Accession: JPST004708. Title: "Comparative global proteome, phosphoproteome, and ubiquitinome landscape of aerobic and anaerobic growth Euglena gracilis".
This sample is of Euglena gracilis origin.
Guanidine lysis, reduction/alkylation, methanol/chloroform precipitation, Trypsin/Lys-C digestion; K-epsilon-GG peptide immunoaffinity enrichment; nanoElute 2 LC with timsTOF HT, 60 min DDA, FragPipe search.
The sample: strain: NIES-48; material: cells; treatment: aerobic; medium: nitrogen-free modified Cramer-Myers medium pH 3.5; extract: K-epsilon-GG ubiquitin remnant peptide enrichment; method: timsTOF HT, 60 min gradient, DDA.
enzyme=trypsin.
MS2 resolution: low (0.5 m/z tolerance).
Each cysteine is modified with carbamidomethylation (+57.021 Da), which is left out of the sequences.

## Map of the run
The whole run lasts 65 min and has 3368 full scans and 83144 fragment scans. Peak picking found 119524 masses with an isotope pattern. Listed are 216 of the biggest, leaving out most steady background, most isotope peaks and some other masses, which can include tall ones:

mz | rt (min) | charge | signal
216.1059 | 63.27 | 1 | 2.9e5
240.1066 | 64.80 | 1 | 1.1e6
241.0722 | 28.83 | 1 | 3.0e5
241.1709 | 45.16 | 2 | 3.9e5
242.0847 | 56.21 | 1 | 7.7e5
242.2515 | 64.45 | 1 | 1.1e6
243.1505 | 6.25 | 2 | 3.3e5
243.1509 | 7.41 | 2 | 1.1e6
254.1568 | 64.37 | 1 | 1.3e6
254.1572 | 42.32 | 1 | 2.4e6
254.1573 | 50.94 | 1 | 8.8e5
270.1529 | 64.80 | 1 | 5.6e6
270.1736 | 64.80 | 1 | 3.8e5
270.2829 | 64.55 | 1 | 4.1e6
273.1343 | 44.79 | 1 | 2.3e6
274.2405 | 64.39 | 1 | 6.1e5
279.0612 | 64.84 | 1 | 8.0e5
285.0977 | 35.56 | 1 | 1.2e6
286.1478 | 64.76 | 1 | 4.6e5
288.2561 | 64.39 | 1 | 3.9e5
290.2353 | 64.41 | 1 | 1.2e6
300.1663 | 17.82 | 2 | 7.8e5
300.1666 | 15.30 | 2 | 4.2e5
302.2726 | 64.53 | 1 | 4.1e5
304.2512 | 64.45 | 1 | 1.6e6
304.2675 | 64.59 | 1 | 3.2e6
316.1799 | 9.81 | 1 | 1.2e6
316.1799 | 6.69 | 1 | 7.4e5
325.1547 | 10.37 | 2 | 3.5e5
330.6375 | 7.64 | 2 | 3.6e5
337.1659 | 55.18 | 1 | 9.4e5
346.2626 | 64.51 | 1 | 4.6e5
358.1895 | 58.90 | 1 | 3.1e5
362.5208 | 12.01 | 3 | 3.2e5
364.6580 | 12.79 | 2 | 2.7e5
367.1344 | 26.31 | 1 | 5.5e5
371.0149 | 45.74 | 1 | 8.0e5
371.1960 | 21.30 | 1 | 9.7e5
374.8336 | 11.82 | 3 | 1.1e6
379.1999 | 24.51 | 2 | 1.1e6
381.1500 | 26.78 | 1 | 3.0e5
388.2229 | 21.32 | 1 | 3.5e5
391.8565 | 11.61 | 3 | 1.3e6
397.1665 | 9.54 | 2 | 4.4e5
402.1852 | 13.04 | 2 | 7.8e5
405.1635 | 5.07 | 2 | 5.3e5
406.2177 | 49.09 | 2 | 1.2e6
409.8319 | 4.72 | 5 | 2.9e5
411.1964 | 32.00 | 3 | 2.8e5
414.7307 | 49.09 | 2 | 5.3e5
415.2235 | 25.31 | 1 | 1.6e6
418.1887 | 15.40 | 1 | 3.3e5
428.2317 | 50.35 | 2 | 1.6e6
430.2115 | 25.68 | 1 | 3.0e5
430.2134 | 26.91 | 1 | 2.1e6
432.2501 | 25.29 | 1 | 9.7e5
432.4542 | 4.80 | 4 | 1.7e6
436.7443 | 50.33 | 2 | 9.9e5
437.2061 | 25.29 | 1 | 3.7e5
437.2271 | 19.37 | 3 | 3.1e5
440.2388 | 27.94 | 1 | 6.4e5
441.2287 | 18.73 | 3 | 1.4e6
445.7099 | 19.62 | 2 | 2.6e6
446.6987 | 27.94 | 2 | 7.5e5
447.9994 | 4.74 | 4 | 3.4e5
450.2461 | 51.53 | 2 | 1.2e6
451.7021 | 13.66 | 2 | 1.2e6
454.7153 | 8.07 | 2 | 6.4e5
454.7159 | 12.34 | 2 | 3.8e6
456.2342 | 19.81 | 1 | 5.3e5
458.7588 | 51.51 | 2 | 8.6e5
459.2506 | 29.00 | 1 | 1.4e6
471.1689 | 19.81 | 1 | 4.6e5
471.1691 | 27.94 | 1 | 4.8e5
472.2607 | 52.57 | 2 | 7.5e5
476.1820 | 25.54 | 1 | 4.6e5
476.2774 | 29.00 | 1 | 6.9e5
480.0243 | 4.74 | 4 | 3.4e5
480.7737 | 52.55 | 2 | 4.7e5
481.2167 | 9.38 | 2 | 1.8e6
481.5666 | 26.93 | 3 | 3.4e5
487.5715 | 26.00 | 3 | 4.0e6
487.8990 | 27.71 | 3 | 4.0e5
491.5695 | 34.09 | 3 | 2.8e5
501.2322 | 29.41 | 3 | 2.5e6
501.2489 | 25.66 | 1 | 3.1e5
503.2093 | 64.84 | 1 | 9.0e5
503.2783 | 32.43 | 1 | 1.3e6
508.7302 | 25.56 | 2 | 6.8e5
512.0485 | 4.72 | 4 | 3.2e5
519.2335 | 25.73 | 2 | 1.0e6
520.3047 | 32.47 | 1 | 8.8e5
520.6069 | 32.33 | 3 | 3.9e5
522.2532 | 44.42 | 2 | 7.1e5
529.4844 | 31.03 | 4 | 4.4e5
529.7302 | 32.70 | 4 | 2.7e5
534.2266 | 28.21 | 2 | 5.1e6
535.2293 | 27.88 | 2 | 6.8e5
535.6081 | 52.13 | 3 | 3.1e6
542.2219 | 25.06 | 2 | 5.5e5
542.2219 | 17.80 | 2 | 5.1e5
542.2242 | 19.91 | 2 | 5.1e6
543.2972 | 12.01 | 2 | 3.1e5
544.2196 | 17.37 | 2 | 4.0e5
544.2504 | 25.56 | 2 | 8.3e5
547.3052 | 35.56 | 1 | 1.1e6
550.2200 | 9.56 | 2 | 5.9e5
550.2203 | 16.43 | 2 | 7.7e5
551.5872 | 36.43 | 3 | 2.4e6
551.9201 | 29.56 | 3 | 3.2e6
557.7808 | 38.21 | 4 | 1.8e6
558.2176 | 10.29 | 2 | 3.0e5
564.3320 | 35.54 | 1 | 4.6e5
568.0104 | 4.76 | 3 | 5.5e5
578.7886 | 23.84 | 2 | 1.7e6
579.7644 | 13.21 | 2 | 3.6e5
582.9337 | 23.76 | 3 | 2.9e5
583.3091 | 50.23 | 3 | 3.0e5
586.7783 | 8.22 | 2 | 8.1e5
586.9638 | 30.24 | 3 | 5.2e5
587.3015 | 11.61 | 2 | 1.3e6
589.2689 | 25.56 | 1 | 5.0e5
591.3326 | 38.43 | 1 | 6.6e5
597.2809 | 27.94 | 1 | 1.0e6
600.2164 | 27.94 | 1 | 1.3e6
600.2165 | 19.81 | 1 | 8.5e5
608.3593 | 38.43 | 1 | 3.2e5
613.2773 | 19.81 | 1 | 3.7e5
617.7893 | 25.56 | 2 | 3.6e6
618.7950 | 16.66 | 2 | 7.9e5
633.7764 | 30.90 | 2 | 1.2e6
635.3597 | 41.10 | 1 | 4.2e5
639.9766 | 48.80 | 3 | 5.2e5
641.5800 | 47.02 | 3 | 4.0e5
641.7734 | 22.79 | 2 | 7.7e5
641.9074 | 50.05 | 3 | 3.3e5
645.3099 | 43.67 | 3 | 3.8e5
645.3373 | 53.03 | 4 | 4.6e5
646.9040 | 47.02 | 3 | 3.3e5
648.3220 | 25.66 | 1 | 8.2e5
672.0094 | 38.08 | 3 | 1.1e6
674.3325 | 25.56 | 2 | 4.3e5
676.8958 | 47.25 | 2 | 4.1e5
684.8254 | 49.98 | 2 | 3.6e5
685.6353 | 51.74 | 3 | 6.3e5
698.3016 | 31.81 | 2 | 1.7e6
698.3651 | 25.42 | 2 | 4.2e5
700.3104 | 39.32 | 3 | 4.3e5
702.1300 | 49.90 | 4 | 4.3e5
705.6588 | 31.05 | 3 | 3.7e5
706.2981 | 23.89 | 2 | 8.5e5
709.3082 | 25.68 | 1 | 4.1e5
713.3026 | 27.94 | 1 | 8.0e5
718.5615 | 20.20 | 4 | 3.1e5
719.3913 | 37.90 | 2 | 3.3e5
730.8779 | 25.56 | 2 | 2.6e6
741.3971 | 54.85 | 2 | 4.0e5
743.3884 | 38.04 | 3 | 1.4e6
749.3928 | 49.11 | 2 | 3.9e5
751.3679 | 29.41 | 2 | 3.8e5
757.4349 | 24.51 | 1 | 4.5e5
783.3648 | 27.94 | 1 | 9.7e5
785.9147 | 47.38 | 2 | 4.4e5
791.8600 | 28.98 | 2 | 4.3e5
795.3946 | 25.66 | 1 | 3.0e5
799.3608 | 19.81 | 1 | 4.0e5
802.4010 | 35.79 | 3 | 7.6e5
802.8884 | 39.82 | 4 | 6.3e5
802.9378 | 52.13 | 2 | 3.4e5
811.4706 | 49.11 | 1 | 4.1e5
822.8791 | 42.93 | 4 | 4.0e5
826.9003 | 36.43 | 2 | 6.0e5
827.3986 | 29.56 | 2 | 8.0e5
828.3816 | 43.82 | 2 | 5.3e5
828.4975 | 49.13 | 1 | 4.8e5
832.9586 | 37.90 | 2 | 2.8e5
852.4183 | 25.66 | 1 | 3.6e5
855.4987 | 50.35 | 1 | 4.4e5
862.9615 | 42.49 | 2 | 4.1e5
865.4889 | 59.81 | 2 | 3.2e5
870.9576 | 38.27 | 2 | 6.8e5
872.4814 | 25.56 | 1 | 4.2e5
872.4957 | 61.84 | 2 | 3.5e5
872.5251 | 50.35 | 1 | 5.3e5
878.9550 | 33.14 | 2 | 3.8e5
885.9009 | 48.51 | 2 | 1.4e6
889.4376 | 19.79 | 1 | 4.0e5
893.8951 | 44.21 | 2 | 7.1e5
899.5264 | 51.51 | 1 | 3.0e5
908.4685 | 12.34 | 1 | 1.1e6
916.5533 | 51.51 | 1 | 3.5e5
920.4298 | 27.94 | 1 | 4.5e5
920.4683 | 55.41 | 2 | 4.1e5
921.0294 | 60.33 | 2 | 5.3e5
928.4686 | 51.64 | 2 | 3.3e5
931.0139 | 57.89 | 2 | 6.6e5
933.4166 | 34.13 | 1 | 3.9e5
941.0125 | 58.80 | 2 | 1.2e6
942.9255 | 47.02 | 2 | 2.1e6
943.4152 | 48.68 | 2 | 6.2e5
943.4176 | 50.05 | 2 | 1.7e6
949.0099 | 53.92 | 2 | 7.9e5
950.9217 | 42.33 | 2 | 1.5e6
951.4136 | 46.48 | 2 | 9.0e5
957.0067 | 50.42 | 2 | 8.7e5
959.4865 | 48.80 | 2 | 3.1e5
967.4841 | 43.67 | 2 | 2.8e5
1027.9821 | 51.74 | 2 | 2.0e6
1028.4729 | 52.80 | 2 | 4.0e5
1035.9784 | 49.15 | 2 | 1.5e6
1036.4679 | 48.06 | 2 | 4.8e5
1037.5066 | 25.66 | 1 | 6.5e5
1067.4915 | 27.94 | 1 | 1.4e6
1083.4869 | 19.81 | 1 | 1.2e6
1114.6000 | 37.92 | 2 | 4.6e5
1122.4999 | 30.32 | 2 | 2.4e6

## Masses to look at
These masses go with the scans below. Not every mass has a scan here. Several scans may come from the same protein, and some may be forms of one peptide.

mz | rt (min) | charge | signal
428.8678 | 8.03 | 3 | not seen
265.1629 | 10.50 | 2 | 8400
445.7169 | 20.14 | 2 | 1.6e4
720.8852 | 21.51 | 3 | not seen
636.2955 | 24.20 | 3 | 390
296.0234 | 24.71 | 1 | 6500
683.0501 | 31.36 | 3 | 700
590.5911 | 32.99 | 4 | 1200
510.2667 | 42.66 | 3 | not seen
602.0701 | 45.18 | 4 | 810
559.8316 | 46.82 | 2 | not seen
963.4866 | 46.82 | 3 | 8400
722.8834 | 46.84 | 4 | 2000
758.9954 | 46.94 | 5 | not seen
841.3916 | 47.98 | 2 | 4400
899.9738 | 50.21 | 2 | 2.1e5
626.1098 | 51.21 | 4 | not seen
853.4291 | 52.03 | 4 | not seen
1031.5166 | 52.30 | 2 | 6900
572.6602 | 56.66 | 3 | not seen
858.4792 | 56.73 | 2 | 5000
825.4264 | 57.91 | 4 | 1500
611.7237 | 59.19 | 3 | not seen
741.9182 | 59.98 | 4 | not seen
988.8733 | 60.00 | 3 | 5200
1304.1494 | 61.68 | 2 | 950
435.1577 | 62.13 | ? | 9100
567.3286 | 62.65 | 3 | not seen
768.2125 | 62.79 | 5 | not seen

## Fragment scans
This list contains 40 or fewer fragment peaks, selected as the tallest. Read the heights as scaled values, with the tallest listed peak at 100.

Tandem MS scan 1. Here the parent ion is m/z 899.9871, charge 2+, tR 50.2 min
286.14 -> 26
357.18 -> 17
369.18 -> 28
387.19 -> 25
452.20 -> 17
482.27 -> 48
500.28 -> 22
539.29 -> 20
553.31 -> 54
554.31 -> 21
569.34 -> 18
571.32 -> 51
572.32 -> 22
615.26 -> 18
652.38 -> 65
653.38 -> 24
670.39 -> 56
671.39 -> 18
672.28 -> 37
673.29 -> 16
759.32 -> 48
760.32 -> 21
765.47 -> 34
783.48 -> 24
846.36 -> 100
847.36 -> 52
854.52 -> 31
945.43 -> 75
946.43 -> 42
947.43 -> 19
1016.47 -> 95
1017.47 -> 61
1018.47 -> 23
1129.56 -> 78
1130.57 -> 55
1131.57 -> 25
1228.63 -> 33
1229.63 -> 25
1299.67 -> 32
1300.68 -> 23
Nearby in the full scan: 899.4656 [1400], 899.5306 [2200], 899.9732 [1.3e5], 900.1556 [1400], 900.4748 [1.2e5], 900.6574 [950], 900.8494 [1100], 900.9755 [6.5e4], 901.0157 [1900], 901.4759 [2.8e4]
Best hit: TIATLAVIAVSSGYYNR (very strong)
From: Cytochrome c1, heme protein (P20114, Euglena gracilis)
Assignments: b3+ (286.14); b4-H2O+ (369.18); b4+ (387.19); y3+ (452.20); b5-H2O+ (482.27); b5+ (500.28); b6-H2O+ (553.31); b6-H2O+ M+1 (554.31); b6+ (571.32); b6+ M+1 (572.32); y4+ (615.26); b7-H2O+ (652.38); b7-H2O+ M+1 (653.38); b7+ (670.39); b7+ M+1 (671.39); y5+ (672.28); y5+ M+1 (673.29); y6+ (759.32); y6+ M+1 (760.32); b8-H2O+ (765.47); b8+ (783.48); y7+ (846.36); y7+ M+1 (847.36); b9+ (854.52); y8+ (945.43); y8+ M+1 (946.43); y9+ (1016.47); y9+ M+1 (1017.47); y10+ (1129.56); y10+ M+1 (1130.57); y11+ (1228.63); y11+ M+1 (1229.63); y12+ (1299.67); y12+ M+1 (1300.68)

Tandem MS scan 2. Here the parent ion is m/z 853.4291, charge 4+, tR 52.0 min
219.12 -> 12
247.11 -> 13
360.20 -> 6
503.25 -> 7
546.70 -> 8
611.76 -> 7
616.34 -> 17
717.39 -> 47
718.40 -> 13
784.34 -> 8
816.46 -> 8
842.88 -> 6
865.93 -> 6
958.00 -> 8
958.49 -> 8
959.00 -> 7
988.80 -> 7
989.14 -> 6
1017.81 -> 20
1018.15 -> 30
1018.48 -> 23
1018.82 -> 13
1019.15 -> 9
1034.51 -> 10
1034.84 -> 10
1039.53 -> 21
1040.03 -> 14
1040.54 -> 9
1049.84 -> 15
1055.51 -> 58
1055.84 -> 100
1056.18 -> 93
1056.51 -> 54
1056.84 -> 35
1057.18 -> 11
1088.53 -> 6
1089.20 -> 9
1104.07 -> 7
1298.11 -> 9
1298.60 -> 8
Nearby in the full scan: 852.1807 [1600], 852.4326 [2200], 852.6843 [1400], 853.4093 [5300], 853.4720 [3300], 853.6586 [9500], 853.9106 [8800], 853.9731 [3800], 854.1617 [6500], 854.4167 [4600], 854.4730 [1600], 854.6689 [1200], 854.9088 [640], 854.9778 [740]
Best hit: FVLSSGHGCM(ox)LQYALLHLTGYDDVTLDQLK (strong)
From: transketolase (A6YAZ5, Euglena gracilis)
Assignments: a2+ (219.12); b2+ (247.11); b3+ (360.20); y4+ (503.25); b10++ (546.70); y5+ (616.34); y6+ (717.39); y6+ M+1 (718.40); b14++ (784.34); y7+ (816.46); y17++ (958.00); y26+++ (988.80); y27+++ (1018.15); y18++ (1039.53); y28-H2O+++ or y28-NH3+++ (1049.84); y28+++ (1055.84); y29+++ (1088.53); y19++ (1104.07); b23++ (1298.11)

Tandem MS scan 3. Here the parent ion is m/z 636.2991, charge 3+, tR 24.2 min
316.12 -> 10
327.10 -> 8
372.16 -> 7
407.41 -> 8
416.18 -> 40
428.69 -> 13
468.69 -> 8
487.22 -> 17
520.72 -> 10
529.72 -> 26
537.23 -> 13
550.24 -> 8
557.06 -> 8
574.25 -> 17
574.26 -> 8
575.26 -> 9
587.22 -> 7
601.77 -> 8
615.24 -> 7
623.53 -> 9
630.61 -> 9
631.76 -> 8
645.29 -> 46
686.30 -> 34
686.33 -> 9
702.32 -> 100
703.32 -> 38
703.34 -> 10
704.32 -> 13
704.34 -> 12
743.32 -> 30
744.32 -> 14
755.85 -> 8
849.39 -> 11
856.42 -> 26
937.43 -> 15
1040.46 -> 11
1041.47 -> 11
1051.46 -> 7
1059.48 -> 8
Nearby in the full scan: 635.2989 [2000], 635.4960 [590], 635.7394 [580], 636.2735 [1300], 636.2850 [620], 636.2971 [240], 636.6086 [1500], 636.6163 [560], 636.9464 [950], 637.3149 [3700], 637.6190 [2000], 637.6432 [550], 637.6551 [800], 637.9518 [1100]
Best hit: YSHAQVGIDSFGASAPGDK (very strong)
From: transketolase (A6YAZ5, Euglena gracilis)
Assignments: b7++ (372.16); y4+ (416.18); b8++ (428.69); y10++ (468.69); y5+ (487.22); b10-H2O++ (520.72); b10++ (529.72); y6+ (574.25); b5+ (587.22); parent-H2O+++ (630.61); y7+ (645.29); b6+ (686.30); y8+ (702.32); y8+ M+1 (703.32); b7+ (743.32); b7+ M+1 (744.32); y9+ (849.39); b8+ (856.42); b10-H2O+ (1040.46); b10-NH3+ (1041.47); y11+ (1051.46)

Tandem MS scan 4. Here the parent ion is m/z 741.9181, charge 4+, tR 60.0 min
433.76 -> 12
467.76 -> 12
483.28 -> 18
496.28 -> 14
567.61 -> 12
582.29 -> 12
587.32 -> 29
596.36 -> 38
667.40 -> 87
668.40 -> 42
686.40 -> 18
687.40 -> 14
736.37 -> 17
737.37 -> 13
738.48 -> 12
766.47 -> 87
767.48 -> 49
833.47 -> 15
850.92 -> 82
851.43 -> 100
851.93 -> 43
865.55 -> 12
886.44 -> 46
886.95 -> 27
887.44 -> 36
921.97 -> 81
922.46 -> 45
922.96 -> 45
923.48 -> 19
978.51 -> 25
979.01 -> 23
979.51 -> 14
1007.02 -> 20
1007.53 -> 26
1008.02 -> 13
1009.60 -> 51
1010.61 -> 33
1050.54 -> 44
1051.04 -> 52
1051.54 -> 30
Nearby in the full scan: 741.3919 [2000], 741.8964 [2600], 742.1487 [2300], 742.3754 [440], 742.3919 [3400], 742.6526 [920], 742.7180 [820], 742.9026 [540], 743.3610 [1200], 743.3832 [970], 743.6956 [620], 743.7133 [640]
Best hit: RVVQLAVVSGIAAPAISAALAYFDSYRR (strong)
From: 6-phosphogluconate dehydrogenase, decarboxylating (gnd, B2NIV9, Euglena gracilis)
Assignments: b4+ (483.28); b5+ (596.36); b6+ (667.40); b6+ M+1 (668.40); b7+ (766.47); b7+ M+1 (767.48); y15++ (851.43); b8+ (865.55); y16++ (886.44); y17++ (921.97); y18++ (978.51); y19++ (1007.53); b10+ (1009.60); b10+ M+1 (1010.61); y20++ (1051.04)

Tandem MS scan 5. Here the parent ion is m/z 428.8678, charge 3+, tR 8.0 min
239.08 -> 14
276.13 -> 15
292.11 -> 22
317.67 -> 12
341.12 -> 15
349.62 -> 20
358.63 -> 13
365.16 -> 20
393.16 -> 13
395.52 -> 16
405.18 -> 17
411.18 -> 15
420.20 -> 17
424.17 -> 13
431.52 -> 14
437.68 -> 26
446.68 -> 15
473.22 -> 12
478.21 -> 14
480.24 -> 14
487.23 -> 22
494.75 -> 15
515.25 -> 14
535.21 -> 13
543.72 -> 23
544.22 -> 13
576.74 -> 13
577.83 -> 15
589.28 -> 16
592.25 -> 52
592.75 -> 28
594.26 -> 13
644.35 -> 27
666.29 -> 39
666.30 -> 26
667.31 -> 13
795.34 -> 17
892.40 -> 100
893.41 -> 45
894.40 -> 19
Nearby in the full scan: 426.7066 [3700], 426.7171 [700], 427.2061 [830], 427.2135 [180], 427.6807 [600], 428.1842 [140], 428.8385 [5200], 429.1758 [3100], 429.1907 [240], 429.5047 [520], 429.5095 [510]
Best hit: TPGHPENFETR (very strong)
From: transketolase (A6YAZ5, Euglena gracilis)
Assignments: y2+ (276.13); a4+ (365.16); b4+ (393.16); y10+++ (395.52); y3+ (405.18); y7++ (446.68); y8++ (515.25); y9++ (543.72); y10++ (592.25); y5+ (666.29); y6+ (795.34); y7+ (892.40); y7+ M+1 (893.41)

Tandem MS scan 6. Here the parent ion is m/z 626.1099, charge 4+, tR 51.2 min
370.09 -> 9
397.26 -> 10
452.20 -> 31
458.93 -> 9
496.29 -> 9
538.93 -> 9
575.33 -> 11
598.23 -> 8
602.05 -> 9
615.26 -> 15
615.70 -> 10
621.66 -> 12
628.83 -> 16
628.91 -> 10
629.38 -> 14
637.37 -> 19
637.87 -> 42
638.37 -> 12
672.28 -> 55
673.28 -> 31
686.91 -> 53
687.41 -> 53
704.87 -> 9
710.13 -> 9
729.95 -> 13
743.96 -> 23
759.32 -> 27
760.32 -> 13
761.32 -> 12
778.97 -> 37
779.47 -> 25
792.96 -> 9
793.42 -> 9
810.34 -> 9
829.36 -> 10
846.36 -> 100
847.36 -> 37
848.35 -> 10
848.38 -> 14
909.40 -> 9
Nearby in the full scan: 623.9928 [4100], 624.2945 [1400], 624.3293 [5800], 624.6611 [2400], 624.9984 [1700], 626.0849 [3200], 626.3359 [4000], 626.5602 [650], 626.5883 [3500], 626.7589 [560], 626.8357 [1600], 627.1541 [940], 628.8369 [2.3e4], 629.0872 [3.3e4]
Against scan 1, the neutral mass is about 702.45 Da heavier. The peaks in common include scan 1's y3+, y4+, y5+, y6+ and y7+.
Best hit: KLLGYKTIATLAVIAVSSGYYNR (very strong)
From: Cytochrome c1, heme protein (P20114, Euglena gracilis)
Assignments: y3+ (452.20); b5+ (575.33); y4-NH3+ (598.23); b11++ (602.05); y4+ (615.26); parent-H2O++++ (621.66); b12++ (637.87); y5+ (672.28); y5+ M+1 (673.28); b13++ (686.91); b14++ (743.96); y6+ (759.32); y6+ M+1 (760.32); b15++ (778.97); y15++ (792.96); y7-NH3+ (829.36); y7+ (846.36); y7+ M+1 (847.36)

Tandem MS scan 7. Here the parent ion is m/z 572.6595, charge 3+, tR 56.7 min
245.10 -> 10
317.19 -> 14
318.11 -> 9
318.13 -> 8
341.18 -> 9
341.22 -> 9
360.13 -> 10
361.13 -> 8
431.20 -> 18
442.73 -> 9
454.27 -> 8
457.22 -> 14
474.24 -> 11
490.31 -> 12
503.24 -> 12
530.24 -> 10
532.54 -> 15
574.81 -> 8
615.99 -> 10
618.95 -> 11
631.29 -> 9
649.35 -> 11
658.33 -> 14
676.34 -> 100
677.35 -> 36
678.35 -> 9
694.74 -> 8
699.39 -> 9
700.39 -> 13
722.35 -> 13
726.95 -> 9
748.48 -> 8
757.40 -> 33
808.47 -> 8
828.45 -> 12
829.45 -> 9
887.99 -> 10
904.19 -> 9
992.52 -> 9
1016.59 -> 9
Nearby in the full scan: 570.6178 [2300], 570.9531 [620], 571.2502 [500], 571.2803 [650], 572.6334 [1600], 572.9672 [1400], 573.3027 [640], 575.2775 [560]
Best hit: VAM(ox)LAVVGALVPDFLGK (very strong)
From: Chloroplast light-harvesting complex I protein Lhca3 (A4QPI1, Euglena gracilis)
Assignments: y3+ (317.19); b3+ (318.13); b4+ (431.20); a5+ (474.24); y6-H2O+ (658.33); y6+ (676.34); y6+ M+1 (677.35); b7+ or b14++ (700.39); b8+ or b15++ (757.40); b9+ (828.45); y10+ (1016.59)

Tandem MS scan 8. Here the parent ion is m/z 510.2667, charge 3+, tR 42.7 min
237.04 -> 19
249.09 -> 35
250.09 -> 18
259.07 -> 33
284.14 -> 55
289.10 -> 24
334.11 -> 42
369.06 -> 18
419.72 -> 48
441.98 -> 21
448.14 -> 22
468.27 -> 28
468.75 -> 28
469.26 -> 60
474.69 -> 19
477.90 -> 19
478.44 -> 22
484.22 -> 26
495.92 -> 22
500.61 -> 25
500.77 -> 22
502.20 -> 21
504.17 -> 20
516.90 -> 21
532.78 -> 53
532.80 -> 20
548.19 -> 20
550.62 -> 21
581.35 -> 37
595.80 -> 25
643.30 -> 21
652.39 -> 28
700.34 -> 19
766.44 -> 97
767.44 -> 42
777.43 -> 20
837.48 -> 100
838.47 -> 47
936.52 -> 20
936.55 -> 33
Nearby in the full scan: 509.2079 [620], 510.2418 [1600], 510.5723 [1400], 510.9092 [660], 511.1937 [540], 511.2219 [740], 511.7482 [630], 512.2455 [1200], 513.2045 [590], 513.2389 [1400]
Best hit: EFGMGAVANALALHK (very strong)
From: transketolase (A6YAZ5, Euglena gracilis)
Assignments: a2+ (249.09); b2-H2O+ (259.07); y2+ (284.14); b3+ (334.11); y8++ (419.72); y4+ (468.27); y9++ (469.26); b10++ (474.69); b5-H2O+ or y10++ (504.17); y11++ (532.78); y5+ (581.35); y6+ (652.39); y14++ (700.34); y7+ (766.44); y7+ M+1 (767.44); y8+ (837.48); y8+ M+1 (838.47); y9+ (936.55)

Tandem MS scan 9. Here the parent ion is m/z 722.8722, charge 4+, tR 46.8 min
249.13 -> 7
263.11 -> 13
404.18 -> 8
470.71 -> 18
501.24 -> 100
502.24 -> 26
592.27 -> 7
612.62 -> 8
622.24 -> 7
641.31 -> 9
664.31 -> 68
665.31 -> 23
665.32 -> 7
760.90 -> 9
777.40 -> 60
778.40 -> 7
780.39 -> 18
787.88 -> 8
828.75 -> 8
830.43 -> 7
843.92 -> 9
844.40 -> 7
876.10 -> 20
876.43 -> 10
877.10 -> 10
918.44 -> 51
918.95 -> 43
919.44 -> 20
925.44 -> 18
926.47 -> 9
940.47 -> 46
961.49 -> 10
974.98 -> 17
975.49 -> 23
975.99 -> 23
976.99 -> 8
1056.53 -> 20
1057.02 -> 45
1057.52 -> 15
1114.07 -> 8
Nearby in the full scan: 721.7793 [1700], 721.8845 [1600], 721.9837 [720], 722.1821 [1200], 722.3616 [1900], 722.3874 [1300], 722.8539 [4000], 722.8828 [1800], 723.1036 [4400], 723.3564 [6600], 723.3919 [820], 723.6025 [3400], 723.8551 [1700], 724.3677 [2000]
Best hit: YVGSMVSDVHRTILYGGIYLYPADAK (strong)
From: Fructose-1,6-bisphosphatase, cytosolic (EgFBPaseIII, A0A0U4MTX7, Euglena gracilis)
Assignments: b2+ (263.11); y4+ (404.18); y8++ (470.71); y5+ (501.24); y5+ M+1 (502.24); b17+++ (612.62); y6+ (664.31); y6+ M+1 (665.31); y7+ (777.40); y7+ M+1 (778.40); b14++ (780.39); y24+++ (876.10); b17++ (918.44); y8+ (940.47); b18++ (975.49); y17++ (975.99); b19++ (1057.02)

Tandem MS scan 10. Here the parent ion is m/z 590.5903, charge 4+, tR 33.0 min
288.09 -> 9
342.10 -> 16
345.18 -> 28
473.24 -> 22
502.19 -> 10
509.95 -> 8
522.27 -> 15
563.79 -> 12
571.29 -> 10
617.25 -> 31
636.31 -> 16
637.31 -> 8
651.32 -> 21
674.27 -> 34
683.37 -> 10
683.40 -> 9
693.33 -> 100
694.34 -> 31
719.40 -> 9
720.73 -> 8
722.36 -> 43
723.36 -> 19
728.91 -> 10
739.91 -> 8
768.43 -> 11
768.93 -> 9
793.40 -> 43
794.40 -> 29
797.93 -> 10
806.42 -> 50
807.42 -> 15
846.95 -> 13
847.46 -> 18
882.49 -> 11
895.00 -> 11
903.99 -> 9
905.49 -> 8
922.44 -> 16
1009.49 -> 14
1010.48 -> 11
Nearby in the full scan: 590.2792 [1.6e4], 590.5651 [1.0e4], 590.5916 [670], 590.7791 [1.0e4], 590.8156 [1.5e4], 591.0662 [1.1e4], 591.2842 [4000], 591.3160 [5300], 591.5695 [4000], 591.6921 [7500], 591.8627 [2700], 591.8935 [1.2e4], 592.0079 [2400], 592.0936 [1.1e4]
Best hit: AEKNKPTLIMVKTVIGYGAPTK (very strong)
From: transketolase (A6YAZ5, Euglena gracilis)
Assignments: y3+ (345.18); y5+ (473.24); b10++ (563.79); b5+ (571.29); y12++ (617.25); y6+ (636.31); y6+ M+1 (637.31); b6-NH3+ (651.32); y13++ (683.37); y7+ (693.33); y7+ M+1 (694.34); y20+++ (720.73); y14++ (739.91); b14-H2O++ (768.43); y8+ (806.42); y8+ M+1 (807.42); y16++ (846.95); b8+ (882.49); y17++ (895.00); y9+ (905.49)

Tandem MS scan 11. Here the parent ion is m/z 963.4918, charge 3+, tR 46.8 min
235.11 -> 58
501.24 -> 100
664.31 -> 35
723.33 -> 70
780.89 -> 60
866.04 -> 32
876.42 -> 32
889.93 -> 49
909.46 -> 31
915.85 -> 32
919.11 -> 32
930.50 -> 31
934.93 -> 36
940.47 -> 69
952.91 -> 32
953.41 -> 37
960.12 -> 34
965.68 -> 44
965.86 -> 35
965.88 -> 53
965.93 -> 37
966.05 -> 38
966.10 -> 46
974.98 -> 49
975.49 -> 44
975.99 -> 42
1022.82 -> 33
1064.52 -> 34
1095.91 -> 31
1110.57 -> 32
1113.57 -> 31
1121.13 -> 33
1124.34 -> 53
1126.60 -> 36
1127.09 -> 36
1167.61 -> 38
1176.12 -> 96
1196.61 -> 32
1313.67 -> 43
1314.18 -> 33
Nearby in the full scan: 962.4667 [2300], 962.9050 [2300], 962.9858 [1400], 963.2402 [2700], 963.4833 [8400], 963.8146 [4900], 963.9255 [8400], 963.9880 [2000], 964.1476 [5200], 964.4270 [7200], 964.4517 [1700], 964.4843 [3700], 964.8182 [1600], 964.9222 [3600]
The same neutral mass as scan 9, in a different charge state and at about the same time. Recurring here: that scan's y5+, y6+, y8+ and y24+++.
Best hit: YVGSMVSDVHRTILYGGIYLYPADAK (strong)
From: Fructose-1,6-bisphosphatase, cytosolic (EgFBPaseIII, A0A0U4MTX7, Euglena gracilis)
Assignments: a2+ (235.11); y5+ (501.24); y6+ (664.31); b13++ (723.33); y24+++ (876.42); b16++ (889.93); y25+++ or b17-H2O++ (909.46); y8+ (940.47); b18++ (974.98); y10+ (1110.57); b20++ (1113.57); y20++ (1126.60); y11+ (1167.61); y21++ (1176.12); y24++ (1313.67)

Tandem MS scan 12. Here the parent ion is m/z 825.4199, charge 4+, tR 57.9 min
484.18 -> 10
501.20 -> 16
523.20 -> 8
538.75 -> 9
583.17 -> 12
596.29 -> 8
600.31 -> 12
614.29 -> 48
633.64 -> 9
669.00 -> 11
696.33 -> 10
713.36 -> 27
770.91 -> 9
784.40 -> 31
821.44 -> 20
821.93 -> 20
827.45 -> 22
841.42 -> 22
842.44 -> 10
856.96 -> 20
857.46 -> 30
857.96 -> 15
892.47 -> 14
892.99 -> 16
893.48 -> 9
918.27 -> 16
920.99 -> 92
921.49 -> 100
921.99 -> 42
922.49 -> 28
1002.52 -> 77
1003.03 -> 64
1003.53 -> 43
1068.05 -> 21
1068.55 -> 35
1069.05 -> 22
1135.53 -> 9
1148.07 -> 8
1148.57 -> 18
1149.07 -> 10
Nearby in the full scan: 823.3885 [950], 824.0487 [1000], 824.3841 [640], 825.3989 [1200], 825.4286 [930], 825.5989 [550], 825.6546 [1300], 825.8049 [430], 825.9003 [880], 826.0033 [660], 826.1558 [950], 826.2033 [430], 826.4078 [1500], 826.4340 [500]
Best hit: TGNDLIVAGYCMYGAATELVITFKNQGVHR (very strong)
From: Fructose-1,6-bisphosphatase, cytosolic (EgFBPaseIII, A0A0U4MTX7, Euglena gracilis)
Assignments: b5-NH3+ (484.18); b5+ (501.20); y5+ (596.29); y10++ (600.31); b6+ (614.29); y18+++ (669.00); b7-NH3+ (696.33); b7+ (713.36); y13++ (770.91); b8+ (784.40); y7-NH3+ or y14++ (821.44); b9+ (841.42); b9+ M+1 (842.44); y15++ (857.46); y16++ (892.99); y17++ (921.49); y18++ (1002.52); y19++ (1068.55); y20++ (1148.07)

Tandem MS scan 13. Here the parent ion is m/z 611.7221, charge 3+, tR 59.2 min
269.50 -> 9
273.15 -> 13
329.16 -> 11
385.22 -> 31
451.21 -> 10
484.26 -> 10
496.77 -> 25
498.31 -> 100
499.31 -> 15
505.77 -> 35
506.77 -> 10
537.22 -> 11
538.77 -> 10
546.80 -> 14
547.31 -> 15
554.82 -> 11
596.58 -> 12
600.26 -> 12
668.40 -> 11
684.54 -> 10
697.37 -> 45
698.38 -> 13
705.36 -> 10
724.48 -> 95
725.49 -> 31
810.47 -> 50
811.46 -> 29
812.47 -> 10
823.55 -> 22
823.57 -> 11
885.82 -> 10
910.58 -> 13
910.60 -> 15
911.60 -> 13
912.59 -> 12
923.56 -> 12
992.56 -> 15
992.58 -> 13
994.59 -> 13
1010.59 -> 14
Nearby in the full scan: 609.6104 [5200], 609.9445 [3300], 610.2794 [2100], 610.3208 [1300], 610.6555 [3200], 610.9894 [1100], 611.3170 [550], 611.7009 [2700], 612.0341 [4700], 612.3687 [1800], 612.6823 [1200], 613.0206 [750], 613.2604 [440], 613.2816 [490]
Best hit: no reliable match

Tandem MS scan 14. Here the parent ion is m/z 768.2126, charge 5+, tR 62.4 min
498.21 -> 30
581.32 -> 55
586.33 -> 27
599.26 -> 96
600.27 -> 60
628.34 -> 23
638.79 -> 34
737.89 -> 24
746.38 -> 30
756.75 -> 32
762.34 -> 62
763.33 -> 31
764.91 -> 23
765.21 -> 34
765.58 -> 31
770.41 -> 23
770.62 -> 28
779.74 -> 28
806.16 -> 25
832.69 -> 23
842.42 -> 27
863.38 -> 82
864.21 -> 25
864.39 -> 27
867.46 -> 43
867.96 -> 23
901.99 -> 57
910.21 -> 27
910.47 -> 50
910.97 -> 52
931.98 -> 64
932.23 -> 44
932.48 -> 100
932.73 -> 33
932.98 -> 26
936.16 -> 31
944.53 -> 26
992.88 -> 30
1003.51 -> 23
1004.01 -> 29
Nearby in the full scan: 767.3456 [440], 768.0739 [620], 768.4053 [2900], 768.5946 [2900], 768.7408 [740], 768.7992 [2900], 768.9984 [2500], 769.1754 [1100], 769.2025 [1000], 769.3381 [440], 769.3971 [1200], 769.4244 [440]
Best hit: no reliable match

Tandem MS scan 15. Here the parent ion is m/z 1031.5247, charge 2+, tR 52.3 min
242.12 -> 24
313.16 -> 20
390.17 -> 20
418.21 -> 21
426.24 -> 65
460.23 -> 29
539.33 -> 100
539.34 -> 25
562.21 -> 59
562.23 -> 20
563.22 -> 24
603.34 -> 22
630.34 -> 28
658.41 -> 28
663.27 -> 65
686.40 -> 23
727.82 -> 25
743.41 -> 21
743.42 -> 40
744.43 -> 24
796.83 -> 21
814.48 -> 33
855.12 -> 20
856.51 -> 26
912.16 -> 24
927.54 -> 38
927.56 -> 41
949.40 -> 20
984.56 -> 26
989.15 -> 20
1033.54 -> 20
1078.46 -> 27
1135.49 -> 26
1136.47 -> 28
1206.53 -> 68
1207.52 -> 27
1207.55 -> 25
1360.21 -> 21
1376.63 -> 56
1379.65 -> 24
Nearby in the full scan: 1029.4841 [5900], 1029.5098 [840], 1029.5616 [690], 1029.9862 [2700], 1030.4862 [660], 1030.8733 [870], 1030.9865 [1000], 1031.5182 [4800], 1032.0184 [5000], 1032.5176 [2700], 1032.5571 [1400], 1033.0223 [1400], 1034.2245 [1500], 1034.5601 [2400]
Best hit: AGIALLFGLAGETNATGDDQK (very strong)
From: Fructose-1,6-bisphosphatase, cytosolic (EgFBPaseIII, A0A0U4MTX7, Euglena gracilis)
Assignments: b3+ (242.12); b4+ (313.16); y3+ (390.17); b5+ (426.24); b6+ (539.33); y5+ (562.21); a7+ (658.41); y6+ (663.27); b7+ (686.40); b8+ (743.42); b8+ M+1 (744.43); b9+ (856.51); b10+ (927.56); y9+ (949.40); b11+ (984.56); y10+ (1078.46); y11+ (1135.49); y12+ (1206.53); y12+ M+1 (1207.52); y14+ (1376.63)

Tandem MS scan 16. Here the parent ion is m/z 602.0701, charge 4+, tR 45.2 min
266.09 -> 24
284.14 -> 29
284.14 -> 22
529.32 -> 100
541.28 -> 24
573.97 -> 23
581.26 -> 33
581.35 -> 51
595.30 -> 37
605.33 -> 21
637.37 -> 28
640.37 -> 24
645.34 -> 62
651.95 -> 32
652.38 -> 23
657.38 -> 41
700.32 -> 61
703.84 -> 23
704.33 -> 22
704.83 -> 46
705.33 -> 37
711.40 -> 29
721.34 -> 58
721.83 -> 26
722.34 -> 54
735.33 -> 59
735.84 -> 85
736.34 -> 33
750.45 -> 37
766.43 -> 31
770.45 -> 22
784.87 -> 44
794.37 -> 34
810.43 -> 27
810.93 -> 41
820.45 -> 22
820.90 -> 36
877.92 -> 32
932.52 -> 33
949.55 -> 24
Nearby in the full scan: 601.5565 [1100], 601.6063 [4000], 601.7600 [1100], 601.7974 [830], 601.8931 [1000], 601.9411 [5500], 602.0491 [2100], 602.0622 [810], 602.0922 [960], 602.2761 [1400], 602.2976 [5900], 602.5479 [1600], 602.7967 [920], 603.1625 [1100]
Against scan 8, this peptide measures about 876.47 Da heavier. Shared peaks include scan 8's y2+, y5+, y6+ and y7+.
Best hit: NFRFGVREFGMGAVANALALHK (very strong)
From: transketolase (A6YAZ5, Euglena gracilis)
Assignments: y2-H2O+ (266.09); y2+ (284.14); y5+ (581.35); y17+++ (595.30); b5-NH3+ (605.33); y6+ (652.38); y14++ or b12++ (700.32); b6-NH3+ (704.33); b6+ (721.34); b13++ (735.84); y7+ (766.43); b14++ (784.87); b15++ (820.90); b16++ (877.92)

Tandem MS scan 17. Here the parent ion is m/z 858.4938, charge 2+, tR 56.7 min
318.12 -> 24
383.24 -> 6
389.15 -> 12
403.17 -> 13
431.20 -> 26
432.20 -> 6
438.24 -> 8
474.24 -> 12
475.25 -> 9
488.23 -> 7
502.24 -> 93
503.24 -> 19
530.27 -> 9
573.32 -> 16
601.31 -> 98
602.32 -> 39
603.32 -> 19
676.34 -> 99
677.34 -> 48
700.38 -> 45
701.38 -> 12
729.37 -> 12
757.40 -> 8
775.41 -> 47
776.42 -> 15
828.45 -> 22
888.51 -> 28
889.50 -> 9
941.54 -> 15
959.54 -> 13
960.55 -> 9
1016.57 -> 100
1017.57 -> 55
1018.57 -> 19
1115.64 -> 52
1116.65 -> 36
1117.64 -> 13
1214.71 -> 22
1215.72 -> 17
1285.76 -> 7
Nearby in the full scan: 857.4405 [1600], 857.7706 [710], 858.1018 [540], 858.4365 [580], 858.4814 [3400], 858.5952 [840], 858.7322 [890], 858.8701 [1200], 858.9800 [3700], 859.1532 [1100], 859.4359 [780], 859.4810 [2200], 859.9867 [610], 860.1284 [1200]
The same neutral mass as scan 7, in a different charge state and at about the same time. Shared peaks include that scan's b3+, b4+, b9+, y6+ and y10+.
Best hit: VAM(ox)LAVVGALVPDFLGK (very strong)
From: Chloroplast light-harvesting complex I protein Lhca3 (A4QPI1, Euglena gracilis)
Assignments: b3+ (318.12); a4+ (403.17); b4+ (431.20); b4+ M+1 (432.20); a5+ (474.24); b5+ (502.24); b5+ M+1 (503.24); a6+ (573.32); b6+ (601.31); b6+ M+1 (602.32); y6+ (676.34); y6+ M+1 (677.34); b7+ (700.38); b7+ M+1 (701.38); a8+ (729.37); y7+ (775.41); y7+ M+1 (776.42); b9+ (828.45); y8+ (888.51); y8+ M+1 (889.50); b10+ (941.54); y9+ (959.54); y9+ M+1 (960.55); y10+ (1016.57); y10+ M+1 (1017.57); y11+ (1115.64); y11+ M+1 (1116.65); y12+ (1214.71); y12+ M+1 (1215.72); y13+ (1285.76)

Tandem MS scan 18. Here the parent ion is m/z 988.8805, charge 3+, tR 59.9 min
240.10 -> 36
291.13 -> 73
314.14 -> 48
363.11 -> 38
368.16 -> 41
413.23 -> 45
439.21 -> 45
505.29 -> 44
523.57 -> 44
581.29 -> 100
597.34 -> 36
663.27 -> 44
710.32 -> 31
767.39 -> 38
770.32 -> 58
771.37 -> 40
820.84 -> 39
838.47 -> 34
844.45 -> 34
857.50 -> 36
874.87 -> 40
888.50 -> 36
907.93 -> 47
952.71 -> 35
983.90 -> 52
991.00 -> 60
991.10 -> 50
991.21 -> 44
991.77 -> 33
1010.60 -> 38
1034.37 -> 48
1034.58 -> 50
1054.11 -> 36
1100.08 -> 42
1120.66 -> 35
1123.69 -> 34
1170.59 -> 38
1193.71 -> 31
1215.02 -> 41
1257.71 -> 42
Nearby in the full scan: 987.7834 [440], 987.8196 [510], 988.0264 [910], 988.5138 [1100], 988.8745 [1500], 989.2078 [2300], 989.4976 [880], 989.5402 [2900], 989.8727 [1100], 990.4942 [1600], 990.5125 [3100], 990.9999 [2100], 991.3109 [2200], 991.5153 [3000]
Best hit: RVVQLAVVSGIAAPAISAALAYFDSYRR (strong)
From: 6-phosphogluconate dehydrogenase, decarboxylating (gnd, B2NIV9, Euglena gracilis)
Assignments: b10++ (505.29); y4+ (581.29); b12++ (597.34); b19++ (888.50); b9+ (952.71); y21++ (1100.08); b12+ (1193.71)

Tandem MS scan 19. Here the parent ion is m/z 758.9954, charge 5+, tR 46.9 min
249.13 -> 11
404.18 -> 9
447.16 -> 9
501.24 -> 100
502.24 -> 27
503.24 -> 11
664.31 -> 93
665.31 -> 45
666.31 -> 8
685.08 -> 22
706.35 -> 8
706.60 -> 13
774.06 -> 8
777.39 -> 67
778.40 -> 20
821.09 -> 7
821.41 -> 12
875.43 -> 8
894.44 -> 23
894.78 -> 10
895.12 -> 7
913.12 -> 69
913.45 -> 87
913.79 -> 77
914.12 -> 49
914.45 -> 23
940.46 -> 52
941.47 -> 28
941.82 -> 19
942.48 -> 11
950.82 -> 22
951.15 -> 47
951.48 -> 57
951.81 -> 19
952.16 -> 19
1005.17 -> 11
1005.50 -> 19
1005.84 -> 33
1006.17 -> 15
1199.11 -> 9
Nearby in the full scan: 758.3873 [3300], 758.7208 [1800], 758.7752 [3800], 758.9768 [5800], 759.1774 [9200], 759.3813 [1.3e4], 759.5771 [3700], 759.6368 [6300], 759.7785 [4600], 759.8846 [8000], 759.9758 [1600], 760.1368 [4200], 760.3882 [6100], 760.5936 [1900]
Best hit: AGSKPYAARYVGSMVSDVHRTILYGGIYLYPADAK at M+1 (strong)
From: Fructose-1,6-bisphosphatase, cytosolic (EgFBPaseIII, A0A0U4MTX7, Euglena gracilis)
Assignments: y4+ (404.18); y5+ (501.24); y5+ M+1 (502.24); y6+ (664.31); y6+ M+1 (665.31); y7+ (777.39); y7+ M+1 (778.40); b23+++ (821.09); b24+++ (875.43); b25+++ (894.44); b26+++ (913.45); y8+ (940.46); y8+ M+1 (941.47); b27+++ (951.15); b28+++ (1005.50)

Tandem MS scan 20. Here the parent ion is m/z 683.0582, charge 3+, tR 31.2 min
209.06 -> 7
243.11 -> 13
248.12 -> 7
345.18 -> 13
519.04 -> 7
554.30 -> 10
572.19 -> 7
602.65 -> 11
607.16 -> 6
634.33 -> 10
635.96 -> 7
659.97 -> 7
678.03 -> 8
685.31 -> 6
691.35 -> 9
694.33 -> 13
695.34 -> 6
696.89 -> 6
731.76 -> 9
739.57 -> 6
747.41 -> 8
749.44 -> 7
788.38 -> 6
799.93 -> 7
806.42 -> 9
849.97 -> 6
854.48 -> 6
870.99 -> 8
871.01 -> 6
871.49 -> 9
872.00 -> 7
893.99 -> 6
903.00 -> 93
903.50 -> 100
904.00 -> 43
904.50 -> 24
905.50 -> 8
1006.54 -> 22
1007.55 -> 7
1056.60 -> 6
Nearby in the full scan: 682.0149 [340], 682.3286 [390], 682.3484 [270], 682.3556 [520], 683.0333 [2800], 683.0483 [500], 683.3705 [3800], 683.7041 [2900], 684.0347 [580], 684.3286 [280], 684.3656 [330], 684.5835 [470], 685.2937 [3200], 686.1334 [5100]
Against scan 10, this peptide measures about 312.18 Da lighter. Shared peaks include that scan's y3+ and y8+. Moved by the same mass, divided by the ion's charge: scan 10's y16++ to 691.35 (y13++ here).
Best hit: NKPTLIM(ox)VKTVIGYGAPTK (very strong)
From: transketolase (A6YAZ5, Euglena gracilis)
Assignments: b2+ (243.11); y2+ (248.12); y3+ (345.18); b5+ (554.30); y17+++ (602.65); b18+++ (634.33); b12++ (678.03); y13++ (691.35); y14++ (747.41); y8+ (806.42); y16++ (854.48); y17-H2O++ (893.99); y17++ (903.50); y10+ (1006.54); y10+ M+1 (1007.55)

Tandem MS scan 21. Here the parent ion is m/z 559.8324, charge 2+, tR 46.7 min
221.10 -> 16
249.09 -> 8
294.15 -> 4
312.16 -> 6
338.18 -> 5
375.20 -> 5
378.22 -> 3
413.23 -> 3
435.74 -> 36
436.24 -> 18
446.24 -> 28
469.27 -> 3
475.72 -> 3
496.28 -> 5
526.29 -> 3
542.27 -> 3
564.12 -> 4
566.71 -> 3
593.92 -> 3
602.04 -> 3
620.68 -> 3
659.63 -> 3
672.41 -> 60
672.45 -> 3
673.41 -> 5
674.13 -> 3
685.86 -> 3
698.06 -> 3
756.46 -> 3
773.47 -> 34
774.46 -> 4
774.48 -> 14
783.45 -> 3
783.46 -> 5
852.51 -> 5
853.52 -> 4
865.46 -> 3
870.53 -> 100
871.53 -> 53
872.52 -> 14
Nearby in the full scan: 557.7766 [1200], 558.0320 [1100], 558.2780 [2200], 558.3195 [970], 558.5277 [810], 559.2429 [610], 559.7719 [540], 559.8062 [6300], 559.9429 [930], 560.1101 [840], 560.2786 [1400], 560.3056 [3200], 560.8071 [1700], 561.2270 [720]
Best hit: TFPTLLALSR (very strong)
From: transketolase (A6YAZ5, Euglena gracilis)
Assignments: a2+ (221.10); b2+ (249.09); y3+ (375.20); y8++ (435.74); y4+ (446.24); y6+ (672.41); b6+ (673.41); y7-NH3+ (756.46); y7+ (773.47); y7+ M+1 (774.46); y8-H2O+ (852.51); y8+ (870.53); y8+ M+1 (871.53)

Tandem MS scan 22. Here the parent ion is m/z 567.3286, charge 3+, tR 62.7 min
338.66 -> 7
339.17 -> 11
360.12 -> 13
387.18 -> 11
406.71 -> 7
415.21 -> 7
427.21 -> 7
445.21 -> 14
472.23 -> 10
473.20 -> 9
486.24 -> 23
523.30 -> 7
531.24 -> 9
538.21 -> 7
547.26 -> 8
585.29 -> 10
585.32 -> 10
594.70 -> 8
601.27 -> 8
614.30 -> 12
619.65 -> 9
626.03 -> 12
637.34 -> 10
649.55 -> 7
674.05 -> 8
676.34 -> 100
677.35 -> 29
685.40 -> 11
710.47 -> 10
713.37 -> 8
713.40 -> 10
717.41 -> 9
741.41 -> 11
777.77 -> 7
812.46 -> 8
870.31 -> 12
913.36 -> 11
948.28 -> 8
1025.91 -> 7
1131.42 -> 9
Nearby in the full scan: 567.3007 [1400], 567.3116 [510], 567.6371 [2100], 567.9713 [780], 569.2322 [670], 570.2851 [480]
Relative to scan 7, this peptide measures about 15.99 Da lighter. Shared peaks include that scan's y6+. Shifted by that mass: that scan's b4+ to 415.21, b9+ to 812.46.
Best hit: VAMLAVVGALVPDFLGK (strong)
From: Chloroplast light-harvesting complex I protein Lhca3 (A4QPI1, Euglena gracilis)
Assignments: y6++ (338.66); a4+ (387.18); b9++ (406.71); b4+ (415.21); y8++ (445.21); b5+ (486.24); b6+ (585.32); y6+ (676.34); y6+ M+1 (677.35); b8+ (741.41); b9+ (812.46)

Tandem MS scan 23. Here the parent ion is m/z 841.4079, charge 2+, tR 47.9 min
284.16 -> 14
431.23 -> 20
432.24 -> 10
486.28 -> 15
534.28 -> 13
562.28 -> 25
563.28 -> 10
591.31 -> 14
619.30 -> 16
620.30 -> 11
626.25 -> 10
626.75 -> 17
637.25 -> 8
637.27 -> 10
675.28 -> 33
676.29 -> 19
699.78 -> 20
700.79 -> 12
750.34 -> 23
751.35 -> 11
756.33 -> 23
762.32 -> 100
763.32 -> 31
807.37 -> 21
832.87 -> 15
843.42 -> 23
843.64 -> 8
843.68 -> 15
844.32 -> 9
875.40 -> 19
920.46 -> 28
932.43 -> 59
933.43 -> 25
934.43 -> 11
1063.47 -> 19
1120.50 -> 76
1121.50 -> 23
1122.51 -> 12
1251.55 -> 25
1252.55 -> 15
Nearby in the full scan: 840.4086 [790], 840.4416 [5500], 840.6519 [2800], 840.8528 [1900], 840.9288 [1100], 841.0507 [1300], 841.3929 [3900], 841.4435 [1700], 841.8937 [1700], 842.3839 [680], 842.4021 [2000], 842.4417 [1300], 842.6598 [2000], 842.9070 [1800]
Best hit: GILFMGMGISGGEEGAR (very strong)
From: 6-phosphogluconate dehydrogenase, decarboxylating (gnd, B2NIV9, Euglena gracilis)
Assignments: b3+ (284.16); b4+ (431.23); y4+ (432.24); a5+ (534.28); b5+ (562.28); b5+ M+1 (563.28); a6+ (591.31); b6+ (619.30); y13++ (626.75); y7+ (675.28); y7+ M+1 (676.29); y14++ (699.78); b7+ (750.34); b7+ M+1 (751.35); y15++ (756.33); y8+ (762.32); y8+ M+1 (763.32); b8+ (807.37); y9+ (875.40); b9+ (920.46); y10+ (932.43); y10+ M+1 (933.43); y11+ (1063.47); y12+ (1120.50); y13+ (1251.55); y13+ M+1 (1252.55)

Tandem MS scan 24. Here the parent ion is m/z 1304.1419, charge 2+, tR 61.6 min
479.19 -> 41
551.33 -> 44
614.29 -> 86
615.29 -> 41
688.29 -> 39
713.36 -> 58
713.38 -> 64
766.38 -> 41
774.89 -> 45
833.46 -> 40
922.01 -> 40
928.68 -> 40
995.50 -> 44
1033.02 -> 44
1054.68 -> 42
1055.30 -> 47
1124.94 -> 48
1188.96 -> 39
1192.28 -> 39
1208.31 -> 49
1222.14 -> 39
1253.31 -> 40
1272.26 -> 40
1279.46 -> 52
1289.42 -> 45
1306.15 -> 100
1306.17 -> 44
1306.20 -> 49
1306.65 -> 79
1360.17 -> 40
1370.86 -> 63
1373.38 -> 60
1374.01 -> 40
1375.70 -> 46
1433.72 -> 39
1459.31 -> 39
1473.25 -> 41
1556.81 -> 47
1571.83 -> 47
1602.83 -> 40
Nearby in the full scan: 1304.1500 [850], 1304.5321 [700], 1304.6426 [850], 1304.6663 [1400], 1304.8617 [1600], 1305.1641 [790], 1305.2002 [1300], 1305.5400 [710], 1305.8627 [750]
Best hit: TGNDLIVAGYCMYGAATELVITFK (weak)
From: Fructose-1,6-bisphosphatase, cytosolic (EgFBPaseIII, A0A0U4MTX7, Euglena gracilis), if the peptide is right
Assignments: b6+ (614.29); b6+ M+1 (615.29); b7+ (713.38); b8-H2O+ (766.38)

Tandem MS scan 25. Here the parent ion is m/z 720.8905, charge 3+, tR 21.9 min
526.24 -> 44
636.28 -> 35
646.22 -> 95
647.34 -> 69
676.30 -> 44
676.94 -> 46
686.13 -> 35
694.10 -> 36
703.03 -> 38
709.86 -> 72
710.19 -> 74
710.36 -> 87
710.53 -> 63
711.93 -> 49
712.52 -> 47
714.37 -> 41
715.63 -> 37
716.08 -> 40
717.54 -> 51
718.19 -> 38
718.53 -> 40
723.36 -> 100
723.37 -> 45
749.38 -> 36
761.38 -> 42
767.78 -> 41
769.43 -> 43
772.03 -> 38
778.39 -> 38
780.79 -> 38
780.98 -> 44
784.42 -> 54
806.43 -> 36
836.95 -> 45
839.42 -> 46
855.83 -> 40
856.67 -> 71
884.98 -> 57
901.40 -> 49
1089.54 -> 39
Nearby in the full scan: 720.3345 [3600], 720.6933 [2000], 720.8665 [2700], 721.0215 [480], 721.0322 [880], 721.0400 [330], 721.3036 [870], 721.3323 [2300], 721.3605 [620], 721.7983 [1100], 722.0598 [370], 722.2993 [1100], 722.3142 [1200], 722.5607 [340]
Best hit: none found

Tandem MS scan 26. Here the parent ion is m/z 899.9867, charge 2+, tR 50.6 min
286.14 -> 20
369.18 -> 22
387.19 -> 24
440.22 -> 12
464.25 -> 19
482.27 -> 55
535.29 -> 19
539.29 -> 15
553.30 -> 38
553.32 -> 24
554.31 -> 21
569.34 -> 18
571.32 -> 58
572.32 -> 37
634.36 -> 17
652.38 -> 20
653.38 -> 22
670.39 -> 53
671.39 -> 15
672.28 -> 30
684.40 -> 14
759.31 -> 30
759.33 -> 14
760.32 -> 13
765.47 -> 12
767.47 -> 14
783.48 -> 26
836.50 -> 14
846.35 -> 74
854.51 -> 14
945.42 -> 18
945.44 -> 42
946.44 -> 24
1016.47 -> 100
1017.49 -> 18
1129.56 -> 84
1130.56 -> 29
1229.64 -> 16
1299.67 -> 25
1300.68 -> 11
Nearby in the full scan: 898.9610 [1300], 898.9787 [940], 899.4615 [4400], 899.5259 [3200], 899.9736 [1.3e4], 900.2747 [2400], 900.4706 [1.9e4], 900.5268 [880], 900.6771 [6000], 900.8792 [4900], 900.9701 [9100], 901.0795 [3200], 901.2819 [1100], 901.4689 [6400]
The same precursor as scan 1 and at about the same time. Recurring here: scan 1's b9+, y5+, y6+, y7+, y8+, y9+, y10+ and y12+.
Best hit: TIATLAVIAVSSGYYNR (very strong)
From: Cytochrome c1, heme protein (P20114, Euglena gracilis)
Assignments: b3+ (286.14); b4-H2O+ (369.18); b4+ (387.19); y8-H2O++ (464.25); b5-H2O+ (482.27); b6-H2O+ (553.30); b6+ (571.32); b7-H2O+ (652.38); b7-NH3+ (653.38); b7+ (670.39); b7+ M+1 (671.39); y5+ (672.28); y6+ (759.31); b8-H2O+ (765.47); b8+ (783.48); b9-H2O+ (836.50); y7+ (846.35); b9+ (854.51); y8+ (945.44); y8+ M+1 (946.44); y9+ (1016.47); y9+ M+1 (1017.49); y10+ (1129.56); y10+ M+1 (1130.56); y12+ (1299.67); y12+ M+1 (1300.68)

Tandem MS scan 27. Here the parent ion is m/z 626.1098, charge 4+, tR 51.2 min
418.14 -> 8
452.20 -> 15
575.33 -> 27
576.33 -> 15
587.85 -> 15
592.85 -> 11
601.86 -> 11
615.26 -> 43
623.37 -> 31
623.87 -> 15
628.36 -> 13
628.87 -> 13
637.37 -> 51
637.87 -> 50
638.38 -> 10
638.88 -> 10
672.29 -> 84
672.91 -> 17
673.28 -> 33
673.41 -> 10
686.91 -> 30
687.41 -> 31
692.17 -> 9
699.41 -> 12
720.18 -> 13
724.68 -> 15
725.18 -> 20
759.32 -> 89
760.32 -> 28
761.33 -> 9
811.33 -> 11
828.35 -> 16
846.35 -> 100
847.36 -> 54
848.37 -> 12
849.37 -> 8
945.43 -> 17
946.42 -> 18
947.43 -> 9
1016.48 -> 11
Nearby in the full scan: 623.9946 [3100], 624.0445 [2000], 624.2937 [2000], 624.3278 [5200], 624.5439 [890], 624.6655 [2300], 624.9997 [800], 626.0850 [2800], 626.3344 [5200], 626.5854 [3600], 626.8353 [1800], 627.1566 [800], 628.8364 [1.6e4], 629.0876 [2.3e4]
The same precursor as scan 6 and at about the same time. Recurring here: that scan's b5+, b11++, b13++, y3+, y4+, y5+, y6+ and y7+.
Best hit: KLLGYKTIATLAVIAVSSGYYNR (very strong)
From: Cytochrome c1, heme protein (P20114, Euglena gracilis)
Assignments: y3+ (452.20); b5+ (575.33); b11-H2O++ (592.85); b11++ (601.86); y4+ (615.26); b12-H2O++ (628.36); b12++ (637.37); y5+ (672.29); b13++ (687.41); y6+ (759.32); y6+ M+1 (760.32); y7-H2O+ or b16++ (828.35); y7+ (846.35); y7+ M+1 (847.36); y8+ (945.43); y9+ (1016.48)

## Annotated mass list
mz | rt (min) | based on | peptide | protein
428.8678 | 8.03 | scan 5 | TPGHPENFETR | transketolase (A6YAZ5)
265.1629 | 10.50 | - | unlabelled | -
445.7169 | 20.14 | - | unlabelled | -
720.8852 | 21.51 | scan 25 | unlabelled | -
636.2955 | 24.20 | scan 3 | YSHAQVGIDSFGASAPGDK | transketolase (A6YAZ5)
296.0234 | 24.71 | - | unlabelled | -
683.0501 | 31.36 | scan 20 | NKPTLIM(ox)VKTVIGYGAPTK | transketolase (A6YAZ5)
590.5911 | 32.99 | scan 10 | AEKNKPTLIMVKTVIGYGAPTK | transketolase (A6YAZ5)
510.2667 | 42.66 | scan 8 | EFGMGAVANALALHK | transketolase (A6YAZ5)
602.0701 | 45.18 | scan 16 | NFRFGVREFGMGAVANALALHK | transketolase (A6YAZ5)
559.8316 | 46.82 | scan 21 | TFPTLLALSR | transketolase (A6YAZ5)
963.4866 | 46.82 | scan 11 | YVGSMVSDVHRTILYGGIYLYPADAK | EgFBPaseIII
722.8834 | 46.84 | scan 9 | YVGSMVSDVHRTILYGGIYLYPADAK | EgFBPaseIII
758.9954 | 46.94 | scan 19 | AGSKPYAARYVGSMVSDVHRTILYGGIYLYPADAK at M+1 | EgFBPaseIII
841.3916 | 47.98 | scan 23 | GILFMGMGISGGEEGAR | gnd
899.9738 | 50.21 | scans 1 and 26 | TIATLAVIAVSSGYYNR | Cytochrome c1, heme protein (P20114)
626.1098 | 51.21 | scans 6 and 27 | KLLGYKTIATLAVIAVSSGYYNR | Cytochrome c1, heme protein (P20114)
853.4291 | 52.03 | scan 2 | FVLSSGHGCM(ox)LQYALLHLTGYDDVTLDQLK | transketolase (A6YAZ5)
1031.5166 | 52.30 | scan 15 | AGIALLFGLAGETNATGDDQK | EgFBPaseIII
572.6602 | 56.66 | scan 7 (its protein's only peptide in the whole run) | VAM(ox)LAVVGALVPDFLGK | Chloroplast light-harvesting complex I protein Lhca3 (A4QPI1) (rests on one peptide)
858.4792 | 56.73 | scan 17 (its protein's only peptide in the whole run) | VAM(ox)LAVVGALVPDFLGK | Chloroplast light-harvesting complex I protein Lhca3 (A4QPI1) (rests on one peptide)
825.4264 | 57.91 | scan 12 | TGNDLIVAGYCMYGAATELVITFKNQGVHR | EgFBPaseIII
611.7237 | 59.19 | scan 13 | unlabelled | -
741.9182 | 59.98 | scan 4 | RVVQLAVVSGIAAPAISAALAYFDSYRR | gnd
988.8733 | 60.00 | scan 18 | RVVQLAVVSGIAAPAISAALAYFDSYRR | gnd
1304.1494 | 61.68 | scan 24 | TGNDLIVAGYCMYGAATELVITFK (uncertain) | EgFBPaseIII, if the peptide is right
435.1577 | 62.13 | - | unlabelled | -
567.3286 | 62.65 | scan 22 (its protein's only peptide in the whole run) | VAMLAVVGALVPDFLGK | Chloroplast light-harvesting complex I protein Lhca3 (A4QPI1) (rests on one peptide)
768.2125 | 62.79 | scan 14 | unlabelled | -

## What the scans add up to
- Scans 1, 6, 26 and 27: 2 peptides of Cytochrome c1, heme protein (P20114, Euglena gracilis). These scans cover residues 201-223 of its 243 residues.
- Scans 2, 3, 5, 8, 10, 16, 20 and 21: 8 peptides of transketolase (A6YAZ5, Euglena gracilis). These scans cover residues 219-248, 257-267, 394-415, 564-585, 685-694 and 793-811 of its 831 residues.
- Scans 4, 18 and 23: 2 peptides of 6-phosphogluconate dehydrogenase, decarboxylating (gnd, B2NIV9, Euglena gracilis). These scans cover residues 121-137 and 410-437 of its 488 residues.
- Scans 9, 11, 12, 15 and 19: 4 peptides of Fructose-1,6-bisphosphatase, cytosolic (EgFBPaseIII, A0A0U4MTX7, Euglena gracilis). These scans cover residues 190-210, 294-323 and 374-408 of its 482 residues. Scan 24 may belong here too.